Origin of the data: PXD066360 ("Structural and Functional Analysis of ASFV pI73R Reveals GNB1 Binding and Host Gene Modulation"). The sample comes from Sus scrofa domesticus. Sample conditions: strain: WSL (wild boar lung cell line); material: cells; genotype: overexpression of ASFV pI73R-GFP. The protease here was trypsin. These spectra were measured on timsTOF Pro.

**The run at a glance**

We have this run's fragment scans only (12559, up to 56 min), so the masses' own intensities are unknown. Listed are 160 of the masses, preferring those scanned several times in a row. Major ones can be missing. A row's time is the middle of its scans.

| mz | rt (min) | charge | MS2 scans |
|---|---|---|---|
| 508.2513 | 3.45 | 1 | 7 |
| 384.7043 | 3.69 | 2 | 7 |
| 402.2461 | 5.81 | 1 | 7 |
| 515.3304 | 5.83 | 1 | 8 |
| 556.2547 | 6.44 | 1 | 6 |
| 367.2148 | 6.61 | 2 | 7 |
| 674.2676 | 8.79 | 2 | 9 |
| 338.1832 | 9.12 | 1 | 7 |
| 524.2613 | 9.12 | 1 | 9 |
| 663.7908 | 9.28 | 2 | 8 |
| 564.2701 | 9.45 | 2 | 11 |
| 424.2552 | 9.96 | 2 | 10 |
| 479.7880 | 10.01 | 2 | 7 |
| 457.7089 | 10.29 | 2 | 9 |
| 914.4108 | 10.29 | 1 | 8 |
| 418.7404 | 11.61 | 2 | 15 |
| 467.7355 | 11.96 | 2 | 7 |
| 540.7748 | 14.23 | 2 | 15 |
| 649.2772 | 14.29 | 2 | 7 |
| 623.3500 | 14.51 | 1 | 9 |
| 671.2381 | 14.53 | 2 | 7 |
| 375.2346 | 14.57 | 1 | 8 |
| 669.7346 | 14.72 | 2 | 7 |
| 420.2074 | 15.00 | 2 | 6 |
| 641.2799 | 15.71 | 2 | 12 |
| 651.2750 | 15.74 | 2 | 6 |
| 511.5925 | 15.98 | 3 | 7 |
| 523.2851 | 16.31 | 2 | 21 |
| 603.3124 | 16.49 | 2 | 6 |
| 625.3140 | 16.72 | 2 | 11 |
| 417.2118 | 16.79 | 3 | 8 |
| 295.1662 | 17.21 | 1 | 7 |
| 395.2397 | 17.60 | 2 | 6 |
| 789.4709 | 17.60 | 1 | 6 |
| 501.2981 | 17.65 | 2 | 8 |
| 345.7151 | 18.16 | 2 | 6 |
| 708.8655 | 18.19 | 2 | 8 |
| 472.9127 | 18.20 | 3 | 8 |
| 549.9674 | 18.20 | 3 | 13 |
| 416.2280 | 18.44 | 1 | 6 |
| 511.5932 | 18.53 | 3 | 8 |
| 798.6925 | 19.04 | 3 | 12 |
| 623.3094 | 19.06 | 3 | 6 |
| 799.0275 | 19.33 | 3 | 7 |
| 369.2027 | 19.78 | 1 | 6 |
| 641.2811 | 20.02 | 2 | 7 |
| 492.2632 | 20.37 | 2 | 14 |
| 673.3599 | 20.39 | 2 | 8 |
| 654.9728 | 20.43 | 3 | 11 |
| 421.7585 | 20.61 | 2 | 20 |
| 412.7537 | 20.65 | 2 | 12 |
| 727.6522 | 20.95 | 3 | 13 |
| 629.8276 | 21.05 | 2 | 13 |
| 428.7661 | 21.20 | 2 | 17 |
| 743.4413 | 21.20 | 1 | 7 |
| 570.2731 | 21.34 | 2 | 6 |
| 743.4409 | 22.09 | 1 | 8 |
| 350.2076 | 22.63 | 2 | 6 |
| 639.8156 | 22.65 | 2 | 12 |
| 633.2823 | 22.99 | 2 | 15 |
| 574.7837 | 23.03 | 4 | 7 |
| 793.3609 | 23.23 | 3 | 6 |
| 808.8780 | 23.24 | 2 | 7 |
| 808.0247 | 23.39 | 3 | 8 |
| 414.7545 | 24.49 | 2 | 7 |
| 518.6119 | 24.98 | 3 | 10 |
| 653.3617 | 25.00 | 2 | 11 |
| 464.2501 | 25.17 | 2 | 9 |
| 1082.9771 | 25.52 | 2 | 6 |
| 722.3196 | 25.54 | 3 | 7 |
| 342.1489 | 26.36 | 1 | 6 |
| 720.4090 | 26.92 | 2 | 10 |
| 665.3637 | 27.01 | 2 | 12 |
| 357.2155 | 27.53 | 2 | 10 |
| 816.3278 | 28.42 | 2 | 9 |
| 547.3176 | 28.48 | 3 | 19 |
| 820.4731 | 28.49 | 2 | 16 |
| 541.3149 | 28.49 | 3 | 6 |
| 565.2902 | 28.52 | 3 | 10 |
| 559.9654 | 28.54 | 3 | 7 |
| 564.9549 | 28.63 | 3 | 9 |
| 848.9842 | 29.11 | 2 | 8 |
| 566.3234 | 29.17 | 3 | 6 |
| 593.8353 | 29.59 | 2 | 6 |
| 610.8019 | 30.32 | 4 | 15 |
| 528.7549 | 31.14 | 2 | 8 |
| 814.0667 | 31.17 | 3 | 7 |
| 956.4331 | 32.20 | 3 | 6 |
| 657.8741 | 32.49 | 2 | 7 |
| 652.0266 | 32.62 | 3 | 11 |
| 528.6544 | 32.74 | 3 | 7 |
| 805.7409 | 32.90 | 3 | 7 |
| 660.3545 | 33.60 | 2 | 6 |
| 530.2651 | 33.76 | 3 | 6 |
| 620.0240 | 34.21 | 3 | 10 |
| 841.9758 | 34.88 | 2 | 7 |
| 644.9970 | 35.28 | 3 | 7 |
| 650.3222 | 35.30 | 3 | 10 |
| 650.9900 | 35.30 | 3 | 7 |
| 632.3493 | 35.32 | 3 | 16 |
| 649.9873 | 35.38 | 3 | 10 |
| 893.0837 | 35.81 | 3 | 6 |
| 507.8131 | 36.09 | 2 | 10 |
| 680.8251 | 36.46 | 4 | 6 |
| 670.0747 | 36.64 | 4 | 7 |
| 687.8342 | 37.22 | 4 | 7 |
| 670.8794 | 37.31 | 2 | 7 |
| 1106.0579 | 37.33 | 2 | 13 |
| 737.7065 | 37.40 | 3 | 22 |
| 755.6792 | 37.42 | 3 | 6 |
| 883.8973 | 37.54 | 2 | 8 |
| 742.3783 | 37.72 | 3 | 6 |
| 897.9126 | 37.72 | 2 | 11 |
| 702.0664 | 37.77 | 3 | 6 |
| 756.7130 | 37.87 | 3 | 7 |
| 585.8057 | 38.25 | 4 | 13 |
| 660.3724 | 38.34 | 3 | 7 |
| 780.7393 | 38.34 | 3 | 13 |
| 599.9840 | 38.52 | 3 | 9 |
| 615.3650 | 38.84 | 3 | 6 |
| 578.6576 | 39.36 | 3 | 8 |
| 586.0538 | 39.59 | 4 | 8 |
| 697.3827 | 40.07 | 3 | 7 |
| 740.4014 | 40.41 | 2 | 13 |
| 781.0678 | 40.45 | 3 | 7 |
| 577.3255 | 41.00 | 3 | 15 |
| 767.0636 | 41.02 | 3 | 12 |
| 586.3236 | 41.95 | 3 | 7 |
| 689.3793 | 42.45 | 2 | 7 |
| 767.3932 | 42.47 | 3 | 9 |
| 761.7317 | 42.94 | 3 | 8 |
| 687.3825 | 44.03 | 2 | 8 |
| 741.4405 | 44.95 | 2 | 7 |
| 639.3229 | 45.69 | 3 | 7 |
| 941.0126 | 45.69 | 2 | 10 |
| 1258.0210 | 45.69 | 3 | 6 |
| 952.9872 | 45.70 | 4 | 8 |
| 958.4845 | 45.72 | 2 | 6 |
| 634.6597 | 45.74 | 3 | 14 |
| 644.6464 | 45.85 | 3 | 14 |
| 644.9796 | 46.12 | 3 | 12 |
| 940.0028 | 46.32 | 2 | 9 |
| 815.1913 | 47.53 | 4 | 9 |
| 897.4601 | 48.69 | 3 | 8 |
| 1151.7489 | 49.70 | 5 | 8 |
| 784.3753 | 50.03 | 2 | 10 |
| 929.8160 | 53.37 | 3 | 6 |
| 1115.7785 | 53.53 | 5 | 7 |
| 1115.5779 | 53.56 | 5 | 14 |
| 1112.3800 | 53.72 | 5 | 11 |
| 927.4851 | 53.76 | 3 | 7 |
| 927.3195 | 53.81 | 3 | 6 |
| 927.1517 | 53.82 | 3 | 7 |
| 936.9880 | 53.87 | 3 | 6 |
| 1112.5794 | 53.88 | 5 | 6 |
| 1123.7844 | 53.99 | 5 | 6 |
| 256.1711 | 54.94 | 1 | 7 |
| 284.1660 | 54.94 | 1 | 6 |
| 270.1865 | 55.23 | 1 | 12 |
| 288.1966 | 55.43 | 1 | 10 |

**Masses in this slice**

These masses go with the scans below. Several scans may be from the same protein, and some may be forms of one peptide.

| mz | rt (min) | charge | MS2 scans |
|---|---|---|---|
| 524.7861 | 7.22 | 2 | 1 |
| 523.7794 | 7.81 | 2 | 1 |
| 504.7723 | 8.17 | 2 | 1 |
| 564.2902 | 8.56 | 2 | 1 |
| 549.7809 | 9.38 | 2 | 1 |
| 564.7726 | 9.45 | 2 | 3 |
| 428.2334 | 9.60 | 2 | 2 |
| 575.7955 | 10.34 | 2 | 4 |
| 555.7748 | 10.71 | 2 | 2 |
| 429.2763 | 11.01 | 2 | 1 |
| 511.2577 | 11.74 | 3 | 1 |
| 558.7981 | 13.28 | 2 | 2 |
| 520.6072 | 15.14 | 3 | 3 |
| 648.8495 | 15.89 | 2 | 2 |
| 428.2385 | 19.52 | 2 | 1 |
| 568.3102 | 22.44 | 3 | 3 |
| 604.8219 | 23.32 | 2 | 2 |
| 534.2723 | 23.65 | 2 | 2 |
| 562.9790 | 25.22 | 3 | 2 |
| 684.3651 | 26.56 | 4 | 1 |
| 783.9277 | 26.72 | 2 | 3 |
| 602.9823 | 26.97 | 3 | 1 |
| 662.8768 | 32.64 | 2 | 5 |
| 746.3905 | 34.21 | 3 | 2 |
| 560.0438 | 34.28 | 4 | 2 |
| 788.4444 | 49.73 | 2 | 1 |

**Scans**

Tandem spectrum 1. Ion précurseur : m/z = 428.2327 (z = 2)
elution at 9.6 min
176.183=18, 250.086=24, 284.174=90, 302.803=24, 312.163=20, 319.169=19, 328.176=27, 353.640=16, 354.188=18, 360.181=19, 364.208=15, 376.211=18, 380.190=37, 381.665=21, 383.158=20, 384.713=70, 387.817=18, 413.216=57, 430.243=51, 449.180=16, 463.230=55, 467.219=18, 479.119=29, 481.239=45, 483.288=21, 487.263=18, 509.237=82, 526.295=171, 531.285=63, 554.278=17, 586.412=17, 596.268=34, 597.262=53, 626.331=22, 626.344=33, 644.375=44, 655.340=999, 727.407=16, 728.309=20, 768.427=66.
Matched peaks:
y2 +HK: 284.17
y3 +E: 413.22
y4 +L: 526.30
y5 +E: 655.34
y5^2: 328.18
y6 +L: 768.43
y6^2: 384.71
y5-H2O^2: 319.17
b5-H2O: 554.28
internal ELEH: 509.24
Matches:
* SLELEHK | near certain

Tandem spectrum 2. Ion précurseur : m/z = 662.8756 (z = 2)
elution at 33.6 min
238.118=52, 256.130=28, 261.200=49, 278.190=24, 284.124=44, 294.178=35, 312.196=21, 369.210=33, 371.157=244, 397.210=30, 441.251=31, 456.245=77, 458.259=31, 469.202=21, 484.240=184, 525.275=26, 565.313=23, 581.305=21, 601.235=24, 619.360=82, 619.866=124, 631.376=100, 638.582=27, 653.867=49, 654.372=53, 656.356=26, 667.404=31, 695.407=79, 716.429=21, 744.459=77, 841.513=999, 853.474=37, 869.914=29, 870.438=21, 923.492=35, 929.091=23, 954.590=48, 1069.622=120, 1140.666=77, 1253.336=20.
Matched peaks:
y6: 631.38
y7 +L: 744.46
y8 +P: 841.51
y9 +L: 954.59
y10 +D: 1069.62
y11 +A: 1140.67
y12^2 +P: 619.36
b3 +SPA: 256.13
b4 +D: 371.16
b5 +L: 484.24
b9: 923.49
b3-H2O: 238.12
a5: 456.25
precursor-H2O^2: 653.87
internal PAD: 284.12
internal PADL: 397.21
y12^2 iso1: 619.87
precursor-H2O^2 iso1: 654.37
Matches:
* SPADLPLTQAALK | near certain

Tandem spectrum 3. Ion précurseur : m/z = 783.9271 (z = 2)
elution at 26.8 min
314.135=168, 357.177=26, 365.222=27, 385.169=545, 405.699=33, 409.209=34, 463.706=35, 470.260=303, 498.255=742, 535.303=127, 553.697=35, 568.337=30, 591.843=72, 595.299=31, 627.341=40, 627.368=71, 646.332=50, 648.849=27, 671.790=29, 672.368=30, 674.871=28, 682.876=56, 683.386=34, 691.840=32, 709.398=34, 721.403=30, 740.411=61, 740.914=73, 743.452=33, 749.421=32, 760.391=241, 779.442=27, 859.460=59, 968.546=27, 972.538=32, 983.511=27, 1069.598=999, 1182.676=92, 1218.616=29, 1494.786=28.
Matched peaks:
y6: 760.39
y7 +V: 859.46
y8 +L: 972.54
y9 +P: 1069.60
y9^2: 535.30
y10 +L: 1182.68
y10^2: 591.84
y11^2 +A: 627.37
y13^2 +PE: 740.41
b3 +SPE: 314.14
b4 +A: 385.17
b5 +L: 498.26
b6 +P: 595.30
y12-H2O^2: 682.88
a4: 357.18
a5: 470.26
y13^2 iso1: 740.91
Matches:
* SPEALPLVNEDVKR | near certain

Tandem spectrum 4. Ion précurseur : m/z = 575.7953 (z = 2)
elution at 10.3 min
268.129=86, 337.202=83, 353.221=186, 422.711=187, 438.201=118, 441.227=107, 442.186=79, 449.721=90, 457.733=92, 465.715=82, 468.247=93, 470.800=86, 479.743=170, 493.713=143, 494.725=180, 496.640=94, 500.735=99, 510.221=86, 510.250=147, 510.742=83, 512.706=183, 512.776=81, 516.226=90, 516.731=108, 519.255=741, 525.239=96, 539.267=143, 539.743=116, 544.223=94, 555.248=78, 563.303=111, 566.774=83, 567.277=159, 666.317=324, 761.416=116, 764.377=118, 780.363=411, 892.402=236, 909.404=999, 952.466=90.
Matched peaks:
y5: 666.32
y6 +N: 780.36
y7 +E: 909.40
y8^2 +K: 519.26
y8-H2O^2: 510.25
y8-NH3^2: 510.74
b3-H2O: 353.22
b4-NH3: 468.25
b8-H2O^2: 479.74
precursor-NH3^2: 567.28
Matches:
* LKENQEFSR | near certain

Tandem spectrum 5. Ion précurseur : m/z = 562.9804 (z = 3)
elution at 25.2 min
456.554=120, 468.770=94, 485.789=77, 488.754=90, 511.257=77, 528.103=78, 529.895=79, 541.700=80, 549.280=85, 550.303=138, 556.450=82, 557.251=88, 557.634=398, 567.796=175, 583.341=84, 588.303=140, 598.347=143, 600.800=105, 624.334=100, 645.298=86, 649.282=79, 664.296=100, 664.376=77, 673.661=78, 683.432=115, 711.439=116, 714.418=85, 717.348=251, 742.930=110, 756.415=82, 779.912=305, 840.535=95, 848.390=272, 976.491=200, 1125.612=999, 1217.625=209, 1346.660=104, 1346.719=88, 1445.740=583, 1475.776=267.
Matched peaks:
y5: 588.30
y6 +E: 717.35
y7 +M: 848.39
y8 +K: 976.49
y8^2: 488.75
y10 +QL: 1217.63
y11 +E: 1346.66
y12 +V: 1445.74
y13^2 +L: 779.91
b5: 598.35
b6 +L: 711.44
b8^2 +KM: 485.79
b9^2 +E: 550.30
y10-NH3^2: 600.80
Matches:
* KLVEQLKMEANIDR | near certain

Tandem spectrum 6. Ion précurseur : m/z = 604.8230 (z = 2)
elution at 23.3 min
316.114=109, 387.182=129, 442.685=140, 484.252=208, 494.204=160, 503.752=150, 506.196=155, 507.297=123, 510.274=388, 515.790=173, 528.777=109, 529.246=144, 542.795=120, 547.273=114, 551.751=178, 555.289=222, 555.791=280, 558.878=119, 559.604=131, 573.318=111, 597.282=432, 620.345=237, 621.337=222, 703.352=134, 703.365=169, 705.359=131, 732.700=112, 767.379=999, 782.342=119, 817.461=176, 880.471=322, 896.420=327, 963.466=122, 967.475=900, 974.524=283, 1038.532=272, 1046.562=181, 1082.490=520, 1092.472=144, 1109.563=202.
Matched peaks:
y5: 620.35
y6 +M[Oxidation]: 767.38
y7 +I: 880.47
y8^2 +S: 484.25
y9 +A: 1038.53
y10 +A: 1109.56
y10^2: 555.29
b7: 703.35
b9 +PY: 963.47
y10^2 iso1: 555.79
Matches:
* VAASIM[Oxidation]NPYVK | near certain

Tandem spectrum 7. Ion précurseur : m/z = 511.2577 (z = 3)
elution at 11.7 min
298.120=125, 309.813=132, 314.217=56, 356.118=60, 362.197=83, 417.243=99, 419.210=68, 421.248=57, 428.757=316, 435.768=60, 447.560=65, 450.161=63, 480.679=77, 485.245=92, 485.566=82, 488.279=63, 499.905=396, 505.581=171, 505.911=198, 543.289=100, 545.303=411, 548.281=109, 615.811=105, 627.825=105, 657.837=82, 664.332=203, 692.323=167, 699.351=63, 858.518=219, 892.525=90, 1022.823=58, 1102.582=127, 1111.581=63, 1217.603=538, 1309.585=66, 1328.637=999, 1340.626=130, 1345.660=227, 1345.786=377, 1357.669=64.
Matched peaks:
y3 +LER: 417.24
y4 +Q: 545.30
y7 +GKK: 858.52
y9 +ED: 1102.58
y10 +D: 1217.60
y11 +Q: 1345.66
y7-NH3^2: 421.25
y9-NH3^2: 543.29
y11-NH3: 1328.64
y11-H2O^2: 664.33
b2-NH3: 298.12
b11-NH3: 1340.63
precursor-NH3^3: 505.58
internal GKK: 314.22
precursor-NH3^3 iso1: 505.91
Matches:
* WQDEDGKKQLER | near certain

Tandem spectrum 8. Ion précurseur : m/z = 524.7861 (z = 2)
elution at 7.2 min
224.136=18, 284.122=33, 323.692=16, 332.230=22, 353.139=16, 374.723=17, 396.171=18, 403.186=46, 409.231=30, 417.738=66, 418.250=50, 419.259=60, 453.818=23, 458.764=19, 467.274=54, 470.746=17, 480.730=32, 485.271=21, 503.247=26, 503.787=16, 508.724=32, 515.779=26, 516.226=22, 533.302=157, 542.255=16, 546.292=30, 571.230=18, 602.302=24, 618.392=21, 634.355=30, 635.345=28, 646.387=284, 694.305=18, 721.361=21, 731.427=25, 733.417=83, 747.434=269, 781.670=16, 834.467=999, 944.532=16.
Matched peaks:
y3 +GKK: 332.23
y4 +S: 419.26
y5 +N: 533.30
y6 +L: 646.39
y6^2: 323.69
y7 +T: 747.43
y8 +S: 834.47
y8^2: 417.74
y9^2 +V: 467.27
b4: 403.19
y8-NH3^2: 409.23
y9-NH3^2: 458.76
b3-H2O: 284.12
precursor-H2O^2: 515.78
Matches:
* DVSTLNSGKK | near certain

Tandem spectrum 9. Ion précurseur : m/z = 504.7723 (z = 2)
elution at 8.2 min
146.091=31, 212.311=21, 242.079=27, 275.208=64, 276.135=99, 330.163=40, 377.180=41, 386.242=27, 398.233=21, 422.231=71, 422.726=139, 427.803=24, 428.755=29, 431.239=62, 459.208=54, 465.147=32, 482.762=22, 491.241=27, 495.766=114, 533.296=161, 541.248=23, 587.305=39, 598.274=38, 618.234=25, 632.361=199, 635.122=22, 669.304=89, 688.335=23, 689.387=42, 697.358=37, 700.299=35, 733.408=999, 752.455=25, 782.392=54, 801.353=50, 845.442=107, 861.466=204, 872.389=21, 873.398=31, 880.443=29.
Matched peaks:
y2 +KK: 275.21
y4 +EE: 533.30
y5 +V: 632.36
y6 +T: 733.41
y7 +Q: 861.47
y7^2: 431.24
b2 +FQ: 276.14
b3 +T: 377.18
y3-H2O: 386.24
y7-H2O^2: 422.23
y7-NH3^2: 422.73
precursor-H2O^2: 495.77
internal TVEE: 459.21
Matches:
* FQTVEEKK | near certain

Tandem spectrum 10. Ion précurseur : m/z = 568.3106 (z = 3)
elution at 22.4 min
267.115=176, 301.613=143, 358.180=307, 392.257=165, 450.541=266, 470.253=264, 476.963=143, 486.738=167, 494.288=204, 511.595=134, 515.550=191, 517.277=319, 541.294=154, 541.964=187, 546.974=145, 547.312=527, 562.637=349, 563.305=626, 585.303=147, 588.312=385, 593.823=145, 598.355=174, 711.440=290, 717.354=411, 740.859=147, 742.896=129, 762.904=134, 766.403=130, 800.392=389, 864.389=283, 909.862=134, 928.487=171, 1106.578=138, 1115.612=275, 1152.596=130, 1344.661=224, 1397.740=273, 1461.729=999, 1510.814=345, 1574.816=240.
Against scan 5, this peptide measures about 15.99 Da heavier. Shared peaks include that scan's b5, b6, y5 and y6. Shifted by that mass: scan 5's y7 to 864.39, y12 to 1461.73.
Matched peaks:
y4: 517.28
y5 +A: 588.31
y6 +E: 717.35
y7 +M[Oxidation]: 864.39
y12: 1461.73
y13 +L: 1574.82
b5: 598.36
b6 +L: 711.44
b9 +KM[Oxidation]E: 1115.61
b10^2 +A: 593.82
y7-CH4SO: 800.39
y8-CH4SO: 928.49
y11-H2O: 1344.66
y12-CH4SO: 1397.74
y13-CH4SO: 1510.81
precursor-CH4SO^3: 546.97
precursor-NH3^3: 562.64
Matches:
* KLVEQLKM[Oxidation]EANIDR | near certain

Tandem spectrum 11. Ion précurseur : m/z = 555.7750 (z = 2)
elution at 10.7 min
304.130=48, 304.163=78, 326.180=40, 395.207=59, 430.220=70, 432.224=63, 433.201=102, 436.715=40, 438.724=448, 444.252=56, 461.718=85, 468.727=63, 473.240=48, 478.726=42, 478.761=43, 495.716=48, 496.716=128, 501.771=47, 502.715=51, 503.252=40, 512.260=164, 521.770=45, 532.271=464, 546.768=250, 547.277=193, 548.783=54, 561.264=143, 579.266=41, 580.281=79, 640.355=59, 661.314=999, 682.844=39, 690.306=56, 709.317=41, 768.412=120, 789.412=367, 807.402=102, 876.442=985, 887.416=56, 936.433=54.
Matched peaks:
y2 +ER: 304.16
y3 +E: 433.20
y4 +V: 532.27
y5 +E: 661.31
y6 +K: 789.41
y6^2: 395.21
y7 +S: 876.44
y7^2: 438.72
y8^2 +F: 512.26
b5: 579.27
b7 +VE: 807.40
b8 +E: 936.43
b8^2: 468.73
y8-H2O^2: 503.25
b3-H2O: 304.13
b4-H2O: 432.22
b5-H2O: 561.26
precursor-H2O^2: 546.77
Matches:
* SFSKEVEER | near certain

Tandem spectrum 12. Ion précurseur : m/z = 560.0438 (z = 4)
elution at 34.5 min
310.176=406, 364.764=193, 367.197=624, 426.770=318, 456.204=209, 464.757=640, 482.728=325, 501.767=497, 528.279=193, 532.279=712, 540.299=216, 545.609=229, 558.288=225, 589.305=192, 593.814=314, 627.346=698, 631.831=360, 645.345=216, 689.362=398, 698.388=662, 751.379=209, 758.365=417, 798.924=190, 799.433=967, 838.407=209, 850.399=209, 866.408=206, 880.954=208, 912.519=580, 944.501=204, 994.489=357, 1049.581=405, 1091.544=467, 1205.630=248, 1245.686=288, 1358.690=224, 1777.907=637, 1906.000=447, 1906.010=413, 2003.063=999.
Matched peaks:
y2 +YK: 310.18
y3 +G: 367.20
y5 +FL: 627.35
y6 +A: 698.39
y7 +T: 799.43
y8 +L: 912.52
y9 +H: 1049.58
y11 +PV: 1245.69
y16: 1777.91
y17 +K: 1906.01
y18 +P: 2003.06
y16-NH3^2: 880.95
y17-H2O^2: 944.50
Matches:
* SFPKDDSSKPVHLTAFLGYK | near certain

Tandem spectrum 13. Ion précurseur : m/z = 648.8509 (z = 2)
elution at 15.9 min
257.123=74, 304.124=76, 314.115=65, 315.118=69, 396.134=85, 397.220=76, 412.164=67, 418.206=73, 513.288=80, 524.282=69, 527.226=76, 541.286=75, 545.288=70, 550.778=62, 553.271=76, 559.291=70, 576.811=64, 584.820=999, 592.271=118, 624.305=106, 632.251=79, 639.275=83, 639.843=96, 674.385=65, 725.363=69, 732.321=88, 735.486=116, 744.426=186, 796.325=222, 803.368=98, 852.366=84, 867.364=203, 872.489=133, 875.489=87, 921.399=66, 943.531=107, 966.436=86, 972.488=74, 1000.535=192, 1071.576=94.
Matched peaks:
y8: 744.43
y9 +Q: 872.49
y10 +A: 943.53
y11 +G: 1000.54
y12 +A: 1071.58
y13^2 +P: 584.82
b7: 553.27
b8 +A: 624.31
b9 +T: 725.36
precursor-H2O^2: 639.84
internal GAQ: 257.12
Matches:
* GAPAGAQATLGSPAK | near certain

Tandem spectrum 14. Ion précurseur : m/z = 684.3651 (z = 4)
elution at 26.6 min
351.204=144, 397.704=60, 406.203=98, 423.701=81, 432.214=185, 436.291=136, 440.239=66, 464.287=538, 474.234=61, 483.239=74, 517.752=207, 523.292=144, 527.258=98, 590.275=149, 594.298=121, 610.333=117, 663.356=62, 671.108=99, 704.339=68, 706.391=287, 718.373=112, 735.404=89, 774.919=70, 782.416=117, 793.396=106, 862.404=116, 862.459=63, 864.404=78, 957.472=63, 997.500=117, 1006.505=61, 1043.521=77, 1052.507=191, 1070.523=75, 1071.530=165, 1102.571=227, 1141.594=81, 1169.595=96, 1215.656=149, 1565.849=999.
Matched peaks:
y6: 590.28
y7 +K: 718.37
y11: 1102.57
y12 +L: 1215.66
y14^2 +PV: 706.39
y16 +PG: 1565.85
b5: 523.29
b8 +AST: 782.42
b11 +NSS: 1070.52
b12 +V: 1169.60
y16-NH3^2: 774.92
b7-H2O: 663.36
b10-H2O^2: 483.24
b11-H2O: 1052.51
b11-NH3^2: 527.26
a12: 1141.59
internal VPGP: 351.20
internal PGPVL: 464.29
internal PRPAST: 610.33
Matches:
* ATPRPASTNSSVPGPVLPSSIKDEGAAK | very likely

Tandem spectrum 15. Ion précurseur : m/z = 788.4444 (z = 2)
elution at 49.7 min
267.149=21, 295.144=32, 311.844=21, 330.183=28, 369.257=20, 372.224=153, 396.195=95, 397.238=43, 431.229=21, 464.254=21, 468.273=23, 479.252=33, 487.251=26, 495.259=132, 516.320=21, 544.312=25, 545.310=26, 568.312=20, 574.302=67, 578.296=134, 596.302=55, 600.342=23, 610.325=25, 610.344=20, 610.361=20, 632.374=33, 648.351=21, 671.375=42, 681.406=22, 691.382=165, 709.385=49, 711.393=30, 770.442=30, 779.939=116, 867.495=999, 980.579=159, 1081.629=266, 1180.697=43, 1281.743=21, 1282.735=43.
Matched peaks:
y4: 372.22
y5 +D: 487.25
y6 +L: 600.34
y7 +A: 671.38
y8 +V: 770.44
y9 +P: 867.50
y10 +L: 980.58
y11 +T: 1081.63
y12 +V: 1180.70
y13 +T: 1281.74
b2 +FF: 295.14
b3 +T: 396.20
b4 +V: 495.26
b5 +T: 596.30
b6 +L: 709.39
y13-H2O^2: 632.37
b5-H2O: 578.30
b6-H2O: 691.38
a2: 267.15
a5: 568.31
precursor-NH3^2: 779.94
Matches:
* FFTVTLPVALDPGAK | near certain

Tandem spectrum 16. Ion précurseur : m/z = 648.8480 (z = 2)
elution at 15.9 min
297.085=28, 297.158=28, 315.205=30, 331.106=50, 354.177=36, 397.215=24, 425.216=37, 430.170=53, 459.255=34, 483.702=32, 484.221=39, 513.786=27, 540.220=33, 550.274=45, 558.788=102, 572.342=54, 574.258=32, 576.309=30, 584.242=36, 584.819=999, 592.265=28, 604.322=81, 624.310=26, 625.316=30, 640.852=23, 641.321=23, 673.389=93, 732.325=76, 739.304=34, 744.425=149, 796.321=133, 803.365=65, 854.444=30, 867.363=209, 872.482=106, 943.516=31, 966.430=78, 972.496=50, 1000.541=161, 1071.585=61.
The same precursor as scan 13 and at about the same time. Shared peaks include scan 13's b8, y8, y9, y10, y11, y12 and y13^2.
Matched peaks:
y3 +PAK: 315.21
y5 +GS: 459.26
y6 +L: 572.34
y7 +T: 673.39
y8 +A: 744.43
y9 +Q: 872.48
y10 +A: 943.52
y11 +G: 1000.54
y12 +A: 1071.59
y13^2 +P: 584.82
b4: 297.16
b5 +G: 354.18
b6 +A: 425.22
b8 +QA: 624.31
y13-NH3^2: 576.31
Matches:
* GAPAGAQATLGSPAK | near certain

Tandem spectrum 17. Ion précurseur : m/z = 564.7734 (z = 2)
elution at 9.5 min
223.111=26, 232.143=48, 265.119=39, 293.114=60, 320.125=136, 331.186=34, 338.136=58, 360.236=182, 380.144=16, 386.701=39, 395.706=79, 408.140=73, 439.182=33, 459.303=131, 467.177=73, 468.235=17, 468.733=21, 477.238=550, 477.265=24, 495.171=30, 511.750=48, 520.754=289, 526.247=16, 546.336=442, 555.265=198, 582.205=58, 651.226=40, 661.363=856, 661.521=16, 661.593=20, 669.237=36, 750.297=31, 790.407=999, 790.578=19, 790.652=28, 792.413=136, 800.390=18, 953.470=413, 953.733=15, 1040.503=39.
Matched peaks: -
Matches: unknown

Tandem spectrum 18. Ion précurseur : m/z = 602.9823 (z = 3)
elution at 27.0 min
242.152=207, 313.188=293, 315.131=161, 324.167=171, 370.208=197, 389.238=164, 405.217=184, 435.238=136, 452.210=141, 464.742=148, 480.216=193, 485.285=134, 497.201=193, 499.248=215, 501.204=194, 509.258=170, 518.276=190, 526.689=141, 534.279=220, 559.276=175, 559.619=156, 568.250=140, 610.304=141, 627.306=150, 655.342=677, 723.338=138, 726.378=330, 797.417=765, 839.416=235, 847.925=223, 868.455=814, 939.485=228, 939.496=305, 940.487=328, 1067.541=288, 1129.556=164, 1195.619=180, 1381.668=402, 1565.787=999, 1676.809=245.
Matched peaks:
y3 +LEK: 389.24
y4 +E: 518.28
y5 +H: 655.34
y6 +A: 726.38
y7 +A: 797.42
y10 +QAA: 1067.54
y10^2: 534.28
y13 +ANE: 1381.67
y15 +AL: 1565.79
b2 +LQ: 242.15
b3 +A: 313.19
b8: 868.46
b9 +A: 939.49
y16-NH3: 1676.81
internal ANE: 315.13
internal ALAN: 370.21
Matches:
* LQALANEQAAAAHELEK | near certain

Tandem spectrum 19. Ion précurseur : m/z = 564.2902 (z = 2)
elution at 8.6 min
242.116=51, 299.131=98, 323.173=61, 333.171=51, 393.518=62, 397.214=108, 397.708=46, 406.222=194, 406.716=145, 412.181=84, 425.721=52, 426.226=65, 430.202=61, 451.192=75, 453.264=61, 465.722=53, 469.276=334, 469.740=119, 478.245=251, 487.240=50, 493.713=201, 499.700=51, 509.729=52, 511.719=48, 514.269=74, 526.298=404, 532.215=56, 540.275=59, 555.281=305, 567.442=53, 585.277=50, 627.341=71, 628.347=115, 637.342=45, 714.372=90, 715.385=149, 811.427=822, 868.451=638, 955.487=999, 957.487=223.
Matched peaks:
y4: 469.28
y5 +G: 526.30
y6 +T: 627.34
y7 +S: 714.37
y8 +P: 811.43
y8^2: 406.22
y9 +G: 868.45
y10 +S: 955.49
y10^2: 478.25
y8-H2O^2: 397.21
y8-NH3^2: 397.71
y9-H2O^2: 425.72
y10-NH3^2: 469.74
b3-H2O: 242.12
b4-H2O: 299.13
precursor-H2O^2: 555.28
internal PPQ: 323.17
Matches:
* TASGPSTGPPQK | near certain

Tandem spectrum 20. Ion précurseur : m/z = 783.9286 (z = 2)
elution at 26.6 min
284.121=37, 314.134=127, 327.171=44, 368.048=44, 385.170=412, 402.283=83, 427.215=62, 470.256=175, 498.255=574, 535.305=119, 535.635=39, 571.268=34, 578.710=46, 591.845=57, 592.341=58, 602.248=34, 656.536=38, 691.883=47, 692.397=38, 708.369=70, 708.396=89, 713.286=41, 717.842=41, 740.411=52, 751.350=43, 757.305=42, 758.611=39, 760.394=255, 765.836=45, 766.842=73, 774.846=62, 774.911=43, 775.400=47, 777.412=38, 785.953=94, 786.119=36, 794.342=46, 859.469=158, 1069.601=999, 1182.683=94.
The same precursor as scan 3 and at about the same time. The peaks in common include that scan's b5, y6, y7, y9, y9^2, y10, y10^2 and y13^2.
Matched peaks:
y3 +VKR: 402.28
y6 +NED: 760.39
y7 +V: 859.47
y9 +PL: 1069.60
y9^2: 535.31
y10 +L: 1182.68
y10^2: 591.85
y12^2 +EA: 691.88
y13^2 +P: 740.41
b3 +SPE: 314.13
b4 +A: 385.17
b5 +L: 498.26
b7 +PL: 708.40
precursor-H2O^2: 774.91
Matches:
* SPEALPLVNEDVKR | near certain

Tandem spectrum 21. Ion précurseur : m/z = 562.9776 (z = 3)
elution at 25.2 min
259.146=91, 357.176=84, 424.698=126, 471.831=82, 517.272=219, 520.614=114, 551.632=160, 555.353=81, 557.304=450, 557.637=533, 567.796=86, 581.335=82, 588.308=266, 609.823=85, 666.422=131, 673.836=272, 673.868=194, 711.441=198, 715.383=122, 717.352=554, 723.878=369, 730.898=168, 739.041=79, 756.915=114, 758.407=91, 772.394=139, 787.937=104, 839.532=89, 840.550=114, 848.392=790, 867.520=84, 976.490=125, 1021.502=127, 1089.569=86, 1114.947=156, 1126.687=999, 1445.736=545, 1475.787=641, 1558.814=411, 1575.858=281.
The same precursor as scan 5 and at about the same time. The peaks in common include scan 5's b6, y5, y6, y7, y8 and y12.
Matched peaks:
y4: 517.27
y5 +A: 588.31
y6 +E: 717.35
y7 +M: 848.39
y7^2: 424.70
y8 +K: 976.49
y9 +L: 1089.57
y11^2 +EQ: 673.84
y12 +V: 1445.74
y13 +L: 1558.81
b6: 711.44
b7 +K: 839.53
b13^2: 756.92
b5-NH3: 581.34
precursor-NH3^3: 557.30
internal VEQ: 357.18
precursor-NH3^3 iso1: 557.64
Matches:
* KLVEQLKMEANIDR | near certain

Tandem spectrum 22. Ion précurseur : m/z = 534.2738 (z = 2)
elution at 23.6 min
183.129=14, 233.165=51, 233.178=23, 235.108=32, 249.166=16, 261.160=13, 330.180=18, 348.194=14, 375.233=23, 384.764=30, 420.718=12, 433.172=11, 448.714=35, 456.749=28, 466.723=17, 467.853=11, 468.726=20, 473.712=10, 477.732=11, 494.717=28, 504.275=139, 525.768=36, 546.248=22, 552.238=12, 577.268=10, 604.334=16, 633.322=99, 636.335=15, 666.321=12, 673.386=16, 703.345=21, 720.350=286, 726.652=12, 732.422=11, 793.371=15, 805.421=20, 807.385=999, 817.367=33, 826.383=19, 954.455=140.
Matched peaks:
y3 +LSR: 375.23
y4 +E: 504.28
y5 +E: 633.32
y6 +S: 720.35
y7 +S: 807.39
y8 +F: 954.46
y8^2: 477.73
b2 +LF: 261.16
b3 +S: 348.19
y8-H2O^2: 468.73
b3-H2O: 330.18
a2: 233.17
precursor-NH3^2: 525.77
internal FS: 235.11
Matches:
* LFSSEELSR | near certain

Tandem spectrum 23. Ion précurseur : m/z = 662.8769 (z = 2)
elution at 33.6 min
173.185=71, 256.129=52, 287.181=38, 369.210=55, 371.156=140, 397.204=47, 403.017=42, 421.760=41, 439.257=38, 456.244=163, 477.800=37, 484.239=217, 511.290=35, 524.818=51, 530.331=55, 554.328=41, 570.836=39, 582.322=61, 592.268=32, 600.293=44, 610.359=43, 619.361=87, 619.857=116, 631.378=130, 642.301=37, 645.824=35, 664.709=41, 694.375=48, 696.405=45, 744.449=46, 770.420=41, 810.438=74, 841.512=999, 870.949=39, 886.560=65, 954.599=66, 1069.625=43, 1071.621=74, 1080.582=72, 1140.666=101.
Same precursor as scan 2 and at about the same time. Recurring here: that scan's b4, b5, y6, y8, y9, y10, y11 and y12^2.
Matched peaks:
y5: 530.33
y6 +T: 631.38
y8 +PL: 841.51
y9 +L: 954.60
y9^2: 477.80
y10 +D: 1069.63
y11 +A: 1140.67
y11^2: 570.84
y12^2 +P: 619.36
b3 +SPA: 256.13
b4 +D: 371.16
b5 +L: 484.24
b7 +PL: 694.38
y12-H2O^2: 610.36
a5: 456.24
internal DLPL: 439.26
internal PLTQA: 511.29
internal PLTQAA: 582.32
y12^2 iso1: 619.86
Matches:
* SPADLPLTQAALK | near certain

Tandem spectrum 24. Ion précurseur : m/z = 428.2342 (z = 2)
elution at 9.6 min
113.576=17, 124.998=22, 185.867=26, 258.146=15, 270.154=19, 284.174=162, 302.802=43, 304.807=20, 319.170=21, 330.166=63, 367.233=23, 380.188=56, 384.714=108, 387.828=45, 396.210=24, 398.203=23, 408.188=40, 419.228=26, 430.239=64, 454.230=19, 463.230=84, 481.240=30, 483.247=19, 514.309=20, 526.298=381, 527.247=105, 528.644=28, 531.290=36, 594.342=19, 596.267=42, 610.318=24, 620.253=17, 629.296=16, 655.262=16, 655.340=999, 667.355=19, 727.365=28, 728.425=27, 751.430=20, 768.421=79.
The same precursor as scan 1 and at about the same time. Recurring here: that scan's y2, y4, y5, y6 and y6^2.
Matched peaks:
y2 +HK: 284.17
y4 +LE: 526.30
y5 +E: 655.34
y6 +L: 768.42
y6^2: 384.71
b3 +SLE: 330.17
y5-H2O^2: 319.17
precursor-H2O^2: 419.23
Matches:
* SLELEHK | likely

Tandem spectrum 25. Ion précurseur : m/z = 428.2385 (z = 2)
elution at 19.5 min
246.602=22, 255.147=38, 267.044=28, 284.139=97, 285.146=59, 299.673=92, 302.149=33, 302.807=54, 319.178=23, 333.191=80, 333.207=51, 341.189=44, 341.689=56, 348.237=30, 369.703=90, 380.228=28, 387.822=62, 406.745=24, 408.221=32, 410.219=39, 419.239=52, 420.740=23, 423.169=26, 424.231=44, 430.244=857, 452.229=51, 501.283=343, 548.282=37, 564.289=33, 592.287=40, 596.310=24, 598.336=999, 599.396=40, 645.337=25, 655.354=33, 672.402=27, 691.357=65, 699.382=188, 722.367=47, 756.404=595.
Matched peaks:
y2 +WK: 333.19
y3 +P: 430.24
y4 +A: 501.28
y5 +P: 598.34
y5^2: 299.67
y6 +T: 699.38
y7 +G: 756.40
y6-H2O^2: 341.19
y7-H2O^2: 369.70
b5-H2O: 408.22
b7-H2O: 691.36
precursor-H2O^2: 419.24
internal PW: 284.14
internal PAPW: 452.23
Matches:
* VGTPAPWK | near certain

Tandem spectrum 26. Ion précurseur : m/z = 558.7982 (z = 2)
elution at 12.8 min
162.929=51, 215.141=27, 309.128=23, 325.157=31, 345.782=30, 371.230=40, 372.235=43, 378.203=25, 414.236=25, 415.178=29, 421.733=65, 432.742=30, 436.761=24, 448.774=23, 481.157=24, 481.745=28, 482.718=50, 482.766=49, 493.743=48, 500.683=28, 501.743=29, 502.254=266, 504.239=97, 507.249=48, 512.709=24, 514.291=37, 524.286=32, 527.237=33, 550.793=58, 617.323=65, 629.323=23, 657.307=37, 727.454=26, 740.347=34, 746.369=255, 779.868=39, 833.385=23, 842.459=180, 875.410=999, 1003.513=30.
Matched peaks:
y4: 504.24
y5 +L: 617.32
y6 +E: 746.37
y7 +E: 875.41
y8 +K: 1003.51
y8^2: 502.25
b3 +LKE: 371.23
y8-NH3^2: 493.74
Matches:
* LKEELEEAR | near certain

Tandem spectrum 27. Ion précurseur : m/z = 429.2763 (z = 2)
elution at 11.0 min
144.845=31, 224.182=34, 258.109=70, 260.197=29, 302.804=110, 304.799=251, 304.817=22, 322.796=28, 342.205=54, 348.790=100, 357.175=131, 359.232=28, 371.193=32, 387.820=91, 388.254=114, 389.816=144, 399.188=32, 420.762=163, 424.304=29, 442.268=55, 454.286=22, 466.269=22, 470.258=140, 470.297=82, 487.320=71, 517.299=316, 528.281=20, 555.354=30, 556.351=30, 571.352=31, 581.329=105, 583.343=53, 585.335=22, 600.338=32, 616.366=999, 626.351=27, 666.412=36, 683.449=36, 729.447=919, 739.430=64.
Compared with scan 21, this peptide measures about 829.37 Da lighter. Moved by the same mass: scan 21's y9 to 260.20 (y2 here), y12 to 616.37 (y5 here), y13 to 729.45 (y6 here).
Matched peaks:
y2 +LK: 260.20
y3 +Q: 388.25
y4 +E: 517.30
y5 +V: 616.37
y6 +L: 729.45
b4: 470.30
b5-NH3: 581.33
precursor-NH3^2: 420.76
internal EQ: 258.11
internal LVE: 342.21
internal VEQ: 357.18
internal EQL: 371.19
internal LVEQ: 470.26
Matches:
* KLVEQLK | near certain

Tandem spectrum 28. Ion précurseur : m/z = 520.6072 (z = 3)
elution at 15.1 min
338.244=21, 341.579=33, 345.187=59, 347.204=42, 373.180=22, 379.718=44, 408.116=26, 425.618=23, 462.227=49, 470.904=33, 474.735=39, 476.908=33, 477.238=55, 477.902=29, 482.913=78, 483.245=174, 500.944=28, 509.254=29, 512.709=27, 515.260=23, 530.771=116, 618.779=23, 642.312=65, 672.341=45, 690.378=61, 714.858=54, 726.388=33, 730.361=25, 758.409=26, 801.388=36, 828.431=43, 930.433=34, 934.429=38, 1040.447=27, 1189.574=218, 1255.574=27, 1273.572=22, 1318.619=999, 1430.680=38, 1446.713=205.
Against scan 26, this peptide measures about 443.22 Da heavier. Moved by the same mass: scan 26's y6 to 1189.57 (y10 here), y7 to 1318.62 (y11 here), y8 to 1446.71 (y12 here).
Matched peaks:
y3 +TAR: 347.20
y4 +D: 462.23
y6^2 +AR: 345.19
y9^2 +LEE: 530.77
y10 +E: 1189.57
y11 +E: 1318.62
y12 +K: 1446.71
y12^3: 482.91
y6-NH3: 672.34
y7-NH3: 801.39
y12-H2O^2: 714.86
b4-NH3: 483.25
internal RDT: 373.18
Matches:
* LKEELEEARDTAR | near certain

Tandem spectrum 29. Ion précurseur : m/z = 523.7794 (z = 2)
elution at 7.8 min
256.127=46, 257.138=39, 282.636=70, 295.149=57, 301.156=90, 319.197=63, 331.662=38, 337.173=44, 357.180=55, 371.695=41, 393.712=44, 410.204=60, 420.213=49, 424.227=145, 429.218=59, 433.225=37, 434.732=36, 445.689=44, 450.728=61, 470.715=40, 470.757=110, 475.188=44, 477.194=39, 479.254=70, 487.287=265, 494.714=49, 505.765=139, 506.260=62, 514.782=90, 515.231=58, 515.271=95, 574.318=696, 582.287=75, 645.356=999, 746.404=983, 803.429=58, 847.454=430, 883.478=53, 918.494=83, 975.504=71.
Matched peaks:
y3 +TAK: 319.20
y5 +PA: 487.29
y6 +S: 574.32
y7 +A: 645.36
y8 +T: 746.40
y9 +T: 847.45
y9^2: 424.23
y10 +A: 918.49
y11 +G: 975.50
b4: 301.16
y11-H2O^2: 479.25
precursor-NH3^2: 515.27
internal ASP: 256.13
Matches:
* AGATTASPATAK | near certain

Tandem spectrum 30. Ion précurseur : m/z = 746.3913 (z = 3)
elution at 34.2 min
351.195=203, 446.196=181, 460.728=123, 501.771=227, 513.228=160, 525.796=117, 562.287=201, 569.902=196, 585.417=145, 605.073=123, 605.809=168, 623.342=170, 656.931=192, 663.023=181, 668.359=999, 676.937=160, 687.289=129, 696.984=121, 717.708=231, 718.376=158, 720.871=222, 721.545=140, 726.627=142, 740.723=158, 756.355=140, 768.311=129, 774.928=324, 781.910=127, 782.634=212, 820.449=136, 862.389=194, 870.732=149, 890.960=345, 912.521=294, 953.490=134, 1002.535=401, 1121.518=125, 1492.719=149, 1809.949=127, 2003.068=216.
Matched peaks:
y8: 912.52
y11^2 +PVH: 623.34
y17^2: 953.49
y18 +P: 2003.07
y18^3: 668.36
precursor-NH3^3: 740.72
Matches:
* SFPKDDSSKPVHLTAFLGYK | toss-up

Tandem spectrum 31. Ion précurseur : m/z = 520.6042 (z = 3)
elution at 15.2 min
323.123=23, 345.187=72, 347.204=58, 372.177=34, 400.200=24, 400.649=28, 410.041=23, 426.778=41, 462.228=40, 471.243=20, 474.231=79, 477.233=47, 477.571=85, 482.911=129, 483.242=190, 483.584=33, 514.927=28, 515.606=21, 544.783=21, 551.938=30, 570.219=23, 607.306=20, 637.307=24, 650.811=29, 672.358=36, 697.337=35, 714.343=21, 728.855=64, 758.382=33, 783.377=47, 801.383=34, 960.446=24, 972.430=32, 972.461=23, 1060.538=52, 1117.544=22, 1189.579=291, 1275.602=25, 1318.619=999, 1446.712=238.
The same precursor as scan 28 and at about the same time. Shared peaks include that scan's y3, y4, y6^2, y10, y11, y12 and y12^3.
Matched peaks:
y3 +TAR: 347.20
y4 +D: 462.23
y6^2 +AR: 345.19
y8^2 +EE: 474.23
y9 +L: 1060.54
y10 +E: 1189.58
y11 +E: 1318.62
y12 +K: 1446.71
y12^3: 482.91
b10^2: 607.31
y7-NH3: 801.38
y11-H2O^2: 650.81
b4-NH3: 483.24
precursor-NH3^3: 514.93
internal EEL: 372.18
Matches:
* LKEELEEARDTAR | near certain

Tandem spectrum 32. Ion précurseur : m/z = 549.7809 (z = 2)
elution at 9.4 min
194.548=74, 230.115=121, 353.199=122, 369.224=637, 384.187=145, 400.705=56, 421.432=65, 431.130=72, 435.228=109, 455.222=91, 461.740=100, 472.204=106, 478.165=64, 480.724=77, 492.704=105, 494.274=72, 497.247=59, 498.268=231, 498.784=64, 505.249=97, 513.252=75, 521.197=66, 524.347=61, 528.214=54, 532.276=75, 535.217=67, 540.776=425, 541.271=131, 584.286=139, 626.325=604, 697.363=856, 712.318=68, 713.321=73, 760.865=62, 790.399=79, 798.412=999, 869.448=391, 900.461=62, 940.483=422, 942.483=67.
Matched peaks:
y3 +PPR: 369.22
y4 +E: 498.27
y5 +Q: 626.33
y6 +A: 697.36
y7 +T: 798.41
y8 +A: 869.45
y8^2: 435.23
y9 +A: 940.48
b3 +ASA: 230.12
y9-H2O^2: 461.74
b5-H2O: 384.19
b6-H2O: 455.22
b8-H2O: 712.32
precursor-H2O^2: 540.78
precursor-NH3^2: 541.27
Matches:
* ASAATAQEPPR | near certain

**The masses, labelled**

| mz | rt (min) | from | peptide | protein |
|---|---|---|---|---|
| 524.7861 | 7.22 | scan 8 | DVSTLNSGKK | RPN1 |
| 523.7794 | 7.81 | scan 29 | AGATTASPATAK | TCOF1 |
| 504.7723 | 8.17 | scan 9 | FQTVEEKK | RPL3 |
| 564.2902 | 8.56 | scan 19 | TASGPSTGPPQK | TCOF1 |
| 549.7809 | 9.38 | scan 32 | ASAATAQEPPR | TCOF1 |
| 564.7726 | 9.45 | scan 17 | unknown | - |
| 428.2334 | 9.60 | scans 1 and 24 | SLELEHK | RPN1 |
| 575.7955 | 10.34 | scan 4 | LKENQEFSR | NIPSNAP2 |
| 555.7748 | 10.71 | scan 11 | SFSKEVEER | Eukaryotic translation initiation factor 4 gamma 1 isoform 6 (A0A480Z822) |
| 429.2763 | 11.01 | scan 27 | KLVEQLK | GNG2 |
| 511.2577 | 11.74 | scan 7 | WQDEDGKKQLER | RPL3 |
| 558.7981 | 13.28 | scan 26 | LKEELEEAR | Eukaryotic translation initiation factor 4 gamma 1 isoform 6 (A0A480Z822) |
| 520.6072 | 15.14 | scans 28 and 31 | LKEELEEARDTAR | Eukaryotic translation initiation factor 4 gamma 1 isoform 6 (A0A480Z822) |
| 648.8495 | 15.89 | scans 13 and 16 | GAPAGAQATLGSPAK | TCOF1 |
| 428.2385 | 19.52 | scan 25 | VGTPAPWK | TCOF1 |
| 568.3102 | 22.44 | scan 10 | KLVEQLKM[Oxidation]EANIDR | GNG2 |
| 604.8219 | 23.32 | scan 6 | VAASIM[Oxidation]NPYVK | ATP5PO |
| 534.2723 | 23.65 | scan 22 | LFSSEELSR | Eukaryotic translation initiation factor 4 gamma 1 isoform 6 (A0A480Z822) |
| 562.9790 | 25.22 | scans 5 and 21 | KLVEQLKMEANIDR | GNG2 |
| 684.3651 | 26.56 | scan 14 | ATPRPASTNSSVPGPVLPSSIKDEGAAK | TCOF1 |
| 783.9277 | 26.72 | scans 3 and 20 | SPEALPLVNEDVKR | RPN1 |
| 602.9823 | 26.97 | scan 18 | LQALANEQAAAAHELEK | KTN1 |
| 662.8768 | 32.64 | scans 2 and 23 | SPADLPLTQAALK | TCOF1 |
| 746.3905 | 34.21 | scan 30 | SFPKDDSSKPVHLTAFLGYK (uncertain) | RPL3, if the peptide is right |
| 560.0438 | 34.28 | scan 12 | SFPKDDSSKPVHLTAFLGYK | RPL3 |
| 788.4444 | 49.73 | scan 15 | FFTVTLPVALDPGAK | RPN1 |

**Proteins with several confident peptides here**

- Scans 1, 3, 8, 15 and 20: 4 peptides of Dolichyl-diphosphooligosaccharide--protein glycosyltransferase subunit 1 (RPN1, Q9GMB0). These scans cover residues 26-39, 113-127 and 509-525 of its 608 residues. Scan 24 may belong here too.
- Scans 2, 13, 14, 16, 19, 23, 25, 29 and 32: 7 peptides of Treacle ribosome biogenesis factor 1 (TCOF1, A0A8D1DBA6). These scans cover residues 106-133, 230-240, 502-513, 580-599, 660-674 and 991-1003 of its 1400 residues.
- Scans 5, 10, 21 and 27: 2 peptides of Guanine nucleotide-binding protein subunit gamma (GNG2, A0A8D0TN82). These scans cover residues 191-204 of its 248 residues.
- Scans 7, 9 and 12: 3 peptides of Large ribosomal subunit protein uL3 (RPL3, Q29293). These scans cover residues 31-50, 137-148 and 379-386 of its 403 residues. Scan 30 may belong here too.
- Scans 11, 22, 26, 28 and 31: 4 peptides of Eukaryotic translation initiation factor 4 gamma 1 isoform 6 (A0A480Z822). These scans cover residues 854-866, 1159-1167 and 1411-1419 of its 1613 residues.